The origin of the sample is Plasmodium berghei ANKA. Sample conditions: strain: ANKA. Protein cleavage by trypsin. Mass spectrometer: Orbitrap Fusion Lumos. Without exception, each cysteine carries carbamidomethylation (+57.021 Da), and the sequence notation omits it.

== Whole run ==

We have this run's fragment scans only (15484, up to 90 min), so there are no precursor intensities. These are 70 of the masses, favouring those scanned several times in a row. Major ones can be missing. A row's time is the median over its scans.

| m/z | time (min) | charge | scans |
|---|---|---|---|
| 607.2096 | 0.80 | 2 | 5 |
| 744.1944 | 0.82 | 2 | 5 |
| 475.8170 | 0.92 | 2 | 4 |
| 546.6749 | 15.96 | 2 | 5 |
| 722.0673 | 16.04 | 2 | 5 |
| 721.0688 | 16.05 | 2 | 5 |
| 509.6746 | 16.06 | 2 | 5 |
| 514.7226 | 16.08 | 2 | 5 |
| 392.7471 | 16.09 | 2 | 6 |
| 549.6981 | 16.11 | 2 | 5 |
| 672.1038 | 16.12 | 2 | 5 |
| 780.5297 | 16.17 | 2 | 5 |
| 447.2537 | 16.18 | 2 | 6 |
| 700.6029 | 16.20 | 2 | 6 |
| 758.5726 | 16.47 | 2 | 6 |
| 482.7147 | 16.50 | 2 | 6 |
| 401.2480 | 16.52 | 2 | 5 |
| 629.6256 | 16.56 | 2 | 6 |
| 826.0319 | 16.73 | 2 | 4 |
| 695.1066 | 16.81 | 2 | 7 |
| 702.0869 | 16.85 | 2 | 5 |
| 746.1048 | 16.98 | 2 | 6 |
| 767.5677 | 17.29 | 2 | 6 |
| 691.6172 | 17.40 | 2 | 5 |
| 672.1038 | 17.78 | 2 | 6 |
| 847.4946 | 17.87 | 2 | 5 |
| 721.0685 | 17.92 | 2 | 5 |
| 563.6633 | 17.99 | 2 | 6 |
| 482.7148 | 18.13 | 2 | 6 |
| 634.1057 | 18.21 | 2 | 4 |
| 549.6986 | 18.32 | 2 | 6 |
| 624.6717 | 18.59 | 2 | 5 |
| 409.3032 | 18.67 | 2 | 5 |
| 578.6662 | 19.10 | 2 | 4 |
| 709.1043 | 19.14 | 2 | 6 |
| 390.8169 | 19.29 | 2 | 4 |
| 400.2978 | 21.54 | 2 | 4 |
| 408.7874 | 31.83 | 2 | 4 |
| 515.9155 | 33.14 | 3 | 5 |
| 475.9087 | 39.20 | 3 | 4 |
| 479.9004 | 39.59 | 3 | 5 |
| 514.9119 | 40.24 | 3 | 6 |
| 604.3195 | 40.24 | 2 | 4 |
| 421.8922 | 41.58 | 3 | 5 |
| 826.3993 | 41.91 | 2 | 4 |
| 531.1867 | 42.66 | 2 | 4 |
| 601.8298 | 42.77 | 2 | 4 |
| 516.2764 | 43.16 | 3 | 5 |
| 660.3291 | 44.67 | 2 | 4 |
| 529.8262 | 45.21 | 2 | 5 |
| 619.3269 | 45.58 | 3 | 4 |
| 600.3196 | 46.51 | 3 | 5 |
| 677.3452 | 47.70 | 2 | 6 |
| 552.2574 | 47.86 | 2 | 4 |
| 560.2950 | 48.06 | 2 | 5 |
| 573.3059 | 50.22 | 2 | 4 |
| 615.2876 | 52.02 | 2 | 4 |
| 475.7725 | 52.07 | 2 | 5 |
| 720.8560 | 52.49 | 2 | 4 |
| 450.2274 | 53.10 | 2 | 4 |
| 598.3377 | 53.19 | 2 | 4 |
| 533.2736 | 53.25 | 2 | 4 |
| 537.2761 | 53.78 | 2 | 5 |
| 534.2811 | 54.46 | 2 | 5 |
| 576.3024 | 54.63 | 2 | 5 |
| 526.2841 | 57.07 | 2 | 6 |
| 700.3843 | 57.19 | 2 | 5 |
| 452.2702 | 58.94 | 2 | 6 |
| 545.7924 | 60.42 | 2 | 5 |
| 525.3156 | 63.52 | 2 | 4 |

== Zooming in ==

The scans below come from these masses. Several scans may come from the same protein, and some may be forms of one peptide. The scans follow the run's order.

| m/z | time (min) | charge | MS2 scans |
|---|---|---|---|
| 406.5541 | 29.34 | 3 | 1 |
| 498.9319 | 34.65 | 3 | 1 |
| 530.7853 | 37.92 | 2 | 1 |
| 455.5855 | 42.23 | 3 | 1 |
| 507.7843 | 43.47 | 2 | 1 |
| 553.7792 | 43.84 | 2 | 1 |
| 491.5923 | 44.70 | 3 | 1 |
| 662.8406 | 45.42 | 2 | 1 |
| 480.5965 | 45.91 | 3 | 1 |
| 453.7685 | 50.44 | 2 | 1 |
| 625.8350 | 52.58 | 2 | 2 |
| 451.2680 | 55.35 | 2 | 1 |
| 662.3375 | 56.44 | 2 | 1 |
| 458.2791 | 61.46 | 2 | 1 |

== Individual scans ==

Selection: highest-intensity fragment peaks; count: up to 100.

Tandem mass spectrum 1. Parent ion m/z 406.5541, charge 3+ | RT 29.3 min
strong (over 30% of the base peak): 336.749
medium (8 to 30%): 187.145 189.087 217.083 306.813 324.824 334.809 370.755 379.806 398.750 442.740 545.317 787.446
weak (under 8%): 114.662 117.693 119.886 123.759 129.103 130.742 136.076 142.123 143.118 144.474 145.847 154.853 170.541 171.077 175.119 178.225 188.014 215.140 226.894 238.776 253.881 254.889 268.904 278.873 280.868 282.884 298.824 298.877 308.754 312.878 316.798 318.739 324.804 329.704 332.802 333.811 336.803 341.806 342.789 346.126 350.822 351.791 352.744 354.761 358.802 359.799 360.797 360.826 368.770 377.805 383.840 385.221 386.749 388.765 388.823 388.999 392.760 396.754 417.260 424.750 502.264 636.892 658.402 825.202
Peak identities:
- y1 +R, 175.119
- y3 +NK, 417.260
- y4 +Q, 545.317
- y5 +I, 658.402
- y5^2, 329.704
- y6 +E, 787.446
- y8^2 +SE, 502.264
- b2 +TI, 215.140
- y6-H2O^2, 385.221
- a2, 187.145
Peptide call: TISEEIQNKR, probability 0.99
From: Structural maintenance of chromosomes protein (PBANKA_0716000, A0A509AJX0)

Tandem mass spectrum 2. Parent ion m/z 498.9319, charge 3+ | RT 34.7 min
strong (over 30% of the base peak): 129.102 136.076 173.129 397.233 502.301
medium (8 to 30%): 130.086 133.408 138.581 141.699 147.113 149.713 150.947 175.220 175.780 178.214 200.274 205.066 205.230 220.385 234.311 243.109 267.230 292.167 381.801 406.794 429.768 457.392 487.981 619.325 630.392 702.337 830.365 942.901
Peak identities:
- y1 +K, 147.113
- y4 +NQL, 502.301
- y5 +K, 630.392
- y6^2 +Y, 397.233
- y10^2, 619.325
- b6, 702.337
- y1-H2O, 129.102
- y1-NH3, 130.086
- imm Y, 136.076
Peptide call: KESIEDYKNQLK, probability 0.90
From: Structural maintenance of chromosomes protein (PBANKA_0716000, A0A509AJX0)

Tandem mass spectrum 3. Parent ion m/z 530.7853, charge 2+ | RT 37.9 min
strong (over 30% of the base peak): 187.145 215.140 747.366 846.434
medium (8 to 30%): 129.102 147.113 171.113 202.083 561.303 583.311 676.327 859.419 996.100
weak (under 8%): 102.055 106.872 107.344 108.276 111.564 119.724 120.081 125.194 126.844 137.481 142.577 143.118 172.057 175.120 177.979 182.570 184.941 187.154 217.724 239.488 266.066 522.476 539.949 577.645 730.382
Peak identities:
- y1 +R, 175.120
- y5, 561.303
- y6 +D, 676.327
- y7 +A, 747.366
- y8 +V, 846.434
- b2 +TL, 215.140
- a2, 187.145
- int(VA-CO), 143.118
- int(VA), 171.113
- imm E, 102.055
Peptide call: TLVADESVAR, probability 0.99
From: Heat shock protein 110, putative (PBANKA_1219300, A0A509AQB3)

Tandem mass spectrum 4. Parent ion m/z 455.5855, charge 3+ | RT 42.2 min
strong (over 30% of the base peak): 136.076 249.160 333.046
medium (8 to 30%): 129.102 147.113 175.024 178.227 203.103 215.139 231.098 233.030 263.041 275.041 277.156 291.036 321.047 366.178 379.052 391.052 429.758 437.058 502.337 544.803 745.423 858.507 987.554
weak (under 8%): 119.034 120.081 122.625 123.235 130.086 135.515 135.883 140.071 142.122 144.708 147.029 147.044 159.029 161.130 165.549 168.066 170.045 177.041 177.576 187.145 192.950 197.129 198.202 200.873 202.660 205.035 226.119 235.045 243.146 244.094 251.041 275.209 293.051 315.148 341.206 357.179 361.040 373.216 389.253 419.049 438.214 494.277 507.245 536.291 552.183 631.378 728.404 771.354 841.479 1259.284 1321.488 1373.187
Peak identities:
- y1 +K, 147.113
- y2 +K, 275.209
- y3 +N, 389.253
- y4 +L, 502.337
- y5 +E, 631.378
- y6 +N, 745.423
- y6^2, 373.216
- y7 +I, 858.507
- y7^2, 429.758
- y8 +E, 987.554
- y8^2, 494.277
- y9^2 +T, 544.803
- b2 +YI, 277.156
- b4 +TE, 507.245
- y1-H2O, 129.102
- y1-NH3, 130.086
- y6-NH3, 728.404
- y7-NH3, 841.479
- y9-NH3^2, 536.291
- a2, 249.160
- int(IT-CO), 187.145
- int(IT-H2O), 197.129
- int(TE-CO), 203.103
- int(IT), 215.139
- int(TE), 231.098
- int(NK), 243.146
- int(NE), 244.094
- int(EIN), 357.179
- imm Y, 136.076
Peptide call: YITEINELNKK, probability 0.99
From: Structural maintenance of chromosomes protein (PBANKA_0716000, A0A509AJX0)

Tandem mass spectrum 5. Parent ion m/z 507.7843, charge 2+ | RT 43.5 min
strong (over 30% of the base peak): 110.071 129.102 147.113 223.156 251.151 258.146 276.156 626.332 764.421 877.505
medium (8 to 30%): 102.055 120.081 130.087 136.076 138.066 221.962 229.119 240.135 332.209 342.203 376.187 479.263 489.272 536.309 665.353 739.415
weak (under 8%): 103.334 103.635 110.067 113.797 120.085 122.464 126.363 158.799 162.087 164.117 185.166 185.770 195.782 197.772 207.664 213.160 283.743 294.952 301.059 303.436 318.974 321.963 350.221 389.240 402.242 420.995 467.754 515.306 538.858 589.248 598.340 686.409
Peak identities:
- y1 +K, 147.113
- y2 +E, 276.156
- y3 +I, 389.240
- y4 +F, 536.309
- y5 +E, 665.353
- y6 +V, 764.421
- y7 +I, 877.505
- b2 +HI, 251.151
- b3 +V, 350.221
- b4 +E, 479.263
- b4^2, 240.135
- b5 +F, 626.332
- b6 +I, 739.415
- y1-H2O, 129.102
- y1-NH3, 130.087
- y2-H2O, 258.146
- b3-H2O, 332.209
- a2, 223.156
- a5, 598.340
- int(IV-CO), 185.166
- int(IV), 213.160
- int(VE), 229.119
- int(IVE), 342.203
- int(VEF), 376.187
- int(IVEF), 489.272
- imm E, 102.055
- imm H, 110.071
- imm F, 120.081
Peptide call: HIVEFIEK, probability 0.99
From: Structural maintenance of chromosomes protein (PBANKA_0716000, A0A509AJX0)

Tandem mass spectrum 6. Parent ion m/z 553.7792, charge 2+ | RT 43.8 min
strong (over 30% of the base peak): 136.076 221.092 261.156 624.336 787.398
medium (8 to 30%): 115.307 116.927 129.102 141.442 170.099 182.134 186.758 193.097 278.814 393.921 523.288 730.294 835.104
Peak identities:
- y2 +NK, 261.156
- y4 +VY, 523.288
- y5 +T, 624.336
- y6 +Y, 787.398
- b2 +YG, 221.092
- y1-H2O, 129.102
- a2, 193.097
- imm Y, 136.076
Peptide call: YGVYTVYNK, probability 0.99
From: Structural maintenance of chromosomes protein (PBANKA_0716000, A0A509AJX0)

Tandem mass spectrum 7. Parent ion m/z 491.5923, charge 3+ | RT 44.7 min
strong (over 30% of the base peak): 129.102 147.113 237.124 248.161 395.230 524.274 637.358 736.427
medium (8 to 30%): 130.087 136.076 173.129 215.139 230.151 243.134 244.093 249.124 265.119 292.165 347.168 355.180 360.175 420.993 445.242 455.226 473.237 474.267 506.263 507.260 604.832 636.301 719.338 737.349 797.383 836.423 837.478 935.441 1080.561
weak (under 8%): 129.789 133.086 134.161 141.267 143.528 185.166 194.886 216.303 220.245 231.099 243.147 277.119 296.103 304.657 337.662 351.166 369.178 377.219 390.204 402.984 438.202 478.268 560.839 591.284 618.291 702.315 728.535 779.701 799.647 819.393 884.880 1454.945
Peak identities:
- y1 +K, 147.113
- y2 +T, 248.161
- y3 +F, 395.230
- y4 +E, 524.274
- y5 +I, 637.358
- y6 +V, 736.427
- y7 +T, 837.478
- y9 +NE, 1080.561
- y10^2 +K, 604.832
- b2 +TY, 265.119
- b4 +KN, 507.260
- b5 +E, 636.301
- b6 +T, 737.349
- b6^2, 369.178
- b7 +V, 836.423
- y1-H2O, 129.102
- y1-NH3, 130.087
- y2-H2O, 230.151
- y3-H2O, 377.219
- y4-H2O, 506.263
- b5-H2O, 618.291
- b6-H2O, 719.338
- b6-H2O^2, 360.175
- b7-NH3, 819.393
- a2, 237.124
- int(IE-CO), 215.139
- int(ET), 231.099
- int(IE), 243.134
- int(KN), 243.147
- int(NE), 244.093
- int(FT), 249.124
- int(EF), 277.119
- int(YK), 292.165
- int(IEF), 390.204
- int(KNET), 473.237
- imm Y, 136.076
Peptide call: TYKNETVIEFTK, probability 0.99
From: Structural maintenance of chromosomes protein (PBANKA_0716000, A0A509AJX0)

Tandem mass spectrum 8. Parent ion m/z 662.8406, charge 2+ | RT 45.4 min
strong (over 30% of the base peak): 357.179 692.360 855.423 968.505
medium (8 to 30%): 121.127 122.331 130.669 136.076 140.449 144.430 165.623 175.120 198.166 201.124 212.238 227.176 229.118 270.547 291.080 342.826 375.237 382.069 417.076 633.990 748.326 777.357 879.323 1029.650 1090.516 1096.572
Peak identities:
- y1 +R, 175.120
- y3 +SI, 375.237
- y6 +TTD, 692.360
- y7 +Y, 855.423
- y8 +L, 968.505
- y9 +Q, 1096.572
- b2 +VE, 229.118
- b3 +Q, 357.179
- a2, 201.124
- imm Y, 136.076
Peptide call: VEQLYTTDSIR, probability 0.99
From: Heat shock protein 110, putative (PBANKA_1219300, A0A509AQB3)

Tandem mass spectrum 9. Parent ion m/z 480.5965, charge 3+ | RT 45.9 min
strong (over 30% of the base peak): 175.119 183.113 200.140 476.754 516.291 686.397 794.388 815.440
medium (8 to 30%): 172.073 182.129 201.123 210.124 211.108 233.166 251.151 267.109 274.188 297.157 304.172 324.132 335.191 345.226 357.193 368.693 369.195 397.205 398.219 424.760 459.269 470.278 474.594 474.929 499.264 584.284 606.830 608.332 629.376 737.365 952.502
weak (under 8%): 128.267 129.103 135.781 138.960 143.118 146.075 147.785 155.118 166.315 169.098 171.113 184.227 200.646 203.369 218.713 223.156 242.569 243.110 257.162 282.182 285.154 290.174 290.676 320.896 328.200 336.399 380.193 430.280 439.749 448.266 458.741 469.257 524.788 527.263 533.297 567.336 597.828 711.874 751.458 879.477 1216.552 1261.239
Peak identities:
- y1 +R, 175.119
- y2 +V, 274.188
- y3 +A, 345.226
- y4 +N, 459.269
- y5 +G, 516.291
- y6 +I, 629.376
- y7 +G, 686.397
- y8 +E, 815.440
- y9 +H, 952.502
- y9^2, 476.754
- y10^2 +L, 533.297
- y11^2 +F, 606.830
- y2-NH3, 257.162
- y3-NH3, 328.200
- y5-NH3, 499.264
- y7-NH3^2, 335.191
- y10-NH3^2, 524.788
- y11-H2O^2, 597.828
- b2-H2O, 210.124
- b2-NH3, 211.108
- b3-H2O, 357.193
- b4-H2O, 470.278
- b5-H2O^2, 304.172
- b6-NH3, 737.365
- b6-H2O^2, 368.693
- b7-NH3, 794.388
- b7-H2O^2, 397.205
- a2, 200.140
- precursor-H2O^3, 474.594
- int(GI-CO), 143.118
- int(GI), 171.113
- int(GN), 172.073
- int(LH-CO), 223.156
- int(GNA), 243.110
- int(LH), 251.151
- int(HE), 267.109
- int(IGN), 285.154
- int(HEG), 324.132
- int(LHE), 380.193
- int(FLH), 398.219
- int(FLHE), 527.263
- precursor-H2O^3+i, 474.929
Peptide call: QVFLHEGIGNAVR, probability 0.99
From: Structural maintenance of chromosomes protein (PBANKA_0716000, A0A509AJX0)
Looks chimeric with: LPALHIAAR, charge 2, m/z 481.30; its peaks: b3 282.182, y4 430.280, y5 567.336, y7 751.458

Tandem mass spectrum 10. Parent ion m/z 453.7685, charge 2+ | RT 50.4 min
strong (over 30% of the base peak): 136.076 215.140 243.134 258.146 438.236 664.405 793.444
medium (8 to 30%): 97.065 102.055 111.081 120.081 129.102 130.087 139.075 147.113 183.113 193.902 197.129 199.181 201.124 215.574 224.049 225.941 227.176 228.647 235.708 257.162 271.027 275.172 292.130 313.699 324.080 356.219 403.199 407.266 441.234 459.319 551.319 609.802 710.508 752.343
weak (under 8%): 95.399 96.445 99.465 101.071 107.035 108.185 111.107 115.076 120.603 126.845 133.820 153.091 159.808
Peak identities:
- y1 +K, 147.113
- y2 +Q, 275.172
- y3 +Y, 438.236
- y4 +L, 551.319
- y5 +L, 664.405
- y6 +E, 793.444
- b2 +LE, 243.134
- b3 +L, 356.219
- y1-H2O, 129.102
- y1-NH3, 130.087
- y2-H2O, 257.162
- y2-NH3, 258.146
- a2, 215.140
- int(LL-CO), 199.181
- int(LL), 227.176
- int(YQ), 292.130
- imm Q, 101.071
- imm E, 102.055
- imm Y, 136.076
Peptide call: LELLYQK, probability 0.98
From: Structural maintenance of chromosomes protein (PBANKA_0716000, A0A509AJX0)

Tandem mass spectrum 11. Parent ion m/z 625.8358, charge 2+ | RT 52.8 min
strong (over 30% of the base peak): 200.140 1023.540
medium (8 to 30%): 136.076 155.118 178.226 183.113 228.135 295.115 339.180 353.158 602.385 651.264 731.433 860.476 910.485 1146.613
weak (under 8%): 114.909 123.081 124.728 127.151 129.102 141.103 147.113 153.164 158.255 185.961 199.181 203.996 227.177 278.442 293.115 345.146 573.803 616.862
Peak identities:
- y1 +K, 147.113
- y5, 602.385
- y6 +E, 731.433
- y7 +E, 860.476
- y8 +Y, 1023.540
- b2 +NI, 228.135
- y1-H2O, 129.102
- a2, 200.140
- int(IL-CO), 199.181
- int(IL), 227.177
- int(YE), 293.115
- imm Y, 136.076
Peptide call: NIYEETQILK, probability 0.90
From: Structural maintenance of chromosomes protein (PBANKA_0716000, A0A509AJX0)

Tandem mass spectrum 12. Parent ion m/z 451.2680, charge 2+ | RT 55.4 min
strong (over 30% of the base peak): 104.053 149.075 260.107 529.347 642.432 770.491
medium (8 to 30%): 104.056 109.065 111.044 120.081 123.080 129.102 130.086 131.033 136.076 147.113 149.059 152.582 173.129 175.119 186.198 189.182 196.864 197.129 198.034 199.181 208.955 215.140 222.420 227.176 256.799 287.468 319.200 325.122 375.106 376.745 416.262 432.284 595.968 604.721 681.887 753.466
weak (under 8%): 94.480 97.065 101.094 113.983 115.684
Peak identities:
- y1 +R, 175.119
- y3 +QL, 416.262
- y4 +L, 529.347
- y5 +I, 642.432
- y6 +Q, 770.491
- b2 +MQ, 260.107
- y6-NH3, 753.466
- int(IL-CO), 199.181
- int(IL), 227.176
- imm M, 104.053
Peptide call: MQILQLR, probability 0.99
From: Structural maintenance of chromosomes protein (PBANKA_0716000, A0A509AJX0)

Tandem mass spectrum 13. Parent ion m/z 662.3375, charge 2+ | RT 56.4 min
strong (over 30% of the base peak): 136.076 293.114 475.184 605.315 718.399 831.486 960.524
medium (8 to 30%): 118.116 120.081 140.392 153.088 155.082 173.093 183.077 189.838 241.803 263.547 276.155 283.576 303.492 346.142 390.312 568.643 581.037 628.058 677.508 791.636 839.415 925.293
Peak identities:
- y2 +EK, 276.155
- y5 +SIE, 605.315
- y6 +I, 718.399
- y7 +I, 831.486
- y8 +E, 960.524
- b2-H2O, 183.077
- b3-H2O, 346.142
- b4-H2O, 475.184
- a2, 173.093
- int(YE), 293.114
- imm Y, 136.076
Peptide call: EAYEIISIEEK, probability 0.99
From: Structural maintenance of chromosomes protein (PBANKA_0716000, A0A509AJX0)

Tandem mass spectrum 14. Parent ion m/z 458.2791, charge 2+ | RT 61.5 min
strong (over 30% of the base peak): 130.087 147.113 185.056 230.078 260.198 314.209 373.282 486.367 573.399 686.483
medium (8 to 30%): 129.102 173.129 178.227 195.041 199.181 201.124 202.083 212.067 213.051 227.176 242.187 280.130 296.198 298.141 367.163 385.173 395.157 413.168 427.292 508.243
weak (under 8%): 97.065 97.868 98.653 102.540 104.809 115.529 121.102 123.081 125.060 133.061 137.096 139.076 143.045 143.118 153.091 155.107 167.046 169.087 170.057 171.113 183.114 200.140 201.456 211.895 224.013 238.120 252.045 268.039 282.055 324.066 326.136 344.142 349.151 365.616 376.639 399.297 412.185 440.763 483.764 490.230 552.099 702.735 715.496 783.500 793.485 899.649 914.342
Peak identities:
- y1 +K, 147.113
- y2 +L, 260.198
- y3 +L, 373.282
- y4 +I, 486.367
- y5 +S, 573.399
- y6 +L, 686.483
- b2 +DN, 230.078
- y1-H2O, 129.102
- y1-NH3, 130.087
- y2-H2O, 242.187
- y7-NH3, 783.500
- b2-H2O, 212.067
- b2-NH3, 213.051
- b3-NH3, 326.136
- b4-H2O, 412.185
- b4-NH3, 413.168
- a2, 202.083
- int(LS-CO), 173.129
- int(LS-H2O), 183.114
- int(IL-CO), 199.181
- int(LS), 201.124
- int(IL), 227.176
- int(LSI-H2O), 296.198
- int(LSI), 314.209
- int(LSIL), 427.292
Peptide call: DNLSILLK, probability 0.99
From: Structural maintenance of chromosomes protein (PBANKA_0716000, A0A509AJX0)

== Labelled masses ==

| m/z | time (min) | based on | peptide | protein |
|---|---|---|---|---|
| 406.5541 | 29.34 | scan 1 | TISEEIQNKR | Structural maintenance of chromosomes protein (A0A509AJX0) |
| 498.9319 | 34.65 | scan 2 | KESIEDYKNQLK | Structural maintenance of chromosomes protein (A0A509AJX0) |
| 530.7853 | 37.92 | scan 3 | TLVADESVAR | Heat shock protein 110, putative (A0A509AQB3) |
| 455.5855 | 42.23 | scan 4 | YITEINELNKK | Structural maintenance of chromosomes protein (A0A509AJX0) |
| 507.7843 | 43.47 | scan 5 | HIVEFIEK | Structural maintenance of chromosomes protein (A0A509AJX0) |
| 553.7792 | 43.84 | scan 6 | YGVYTVYNK | Structural maintenance of chromosomes protein (A0A509AJX0) |
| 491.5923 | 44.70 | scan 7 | TYKNETVIEFTK | Structural maintenance of chromosomes protein (A0A509AJX0) |
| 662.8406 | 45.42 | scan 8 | VEQLYTTDSIR | Heat shock protein 110, putative (A0A509AQB3) |
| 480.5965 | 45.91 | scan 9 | QVFLHEGIGNAVR | Structural maintenance of chromosomes protein (A0A509AJX0) |
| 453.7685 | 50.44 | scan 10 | LELLYQK | Structural maintenance of chromosomes protein (A0A509AJX0) |
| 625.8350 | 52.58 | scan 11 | NIYEETQILK | Structural maintenance of chromosomes protein (A0A509AJX0) |
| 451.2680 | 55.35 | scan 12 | MQILQLR | Structural maintenance of chromosomes protein (A0A509AJX0) |
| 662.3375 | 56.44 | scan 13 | EAYEIISIEEK | Structural maintenance of chromosomes protein (A0A509AJX0) |
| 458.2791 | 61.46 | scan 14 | DNLSILLK | Structural maintenance of chromosomes protein (A0A509AJX0) |

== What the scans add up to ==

- Scans 1, 2, 4, 5, 6, 7, 9, 10, 11, 12, 13 and 14: 12 peptides of Structural maintenance of chromosomes protein (PBANKA_0716000, A0A509AJX0). These scans cover residues 13-24, 56-68, 229-238, 286-295, 433-443, 547-554, 662-670, 748-766, 810-816, 1109-1116 and 1160-1170 of its 1175 residues.
- Scans 3 and 8: 2 peptides of Heat shock protein 110, putative (PBANKA_1219300, A0A509AQB3). These scans cover residues 395-404 and 449-459 of its 836 residues.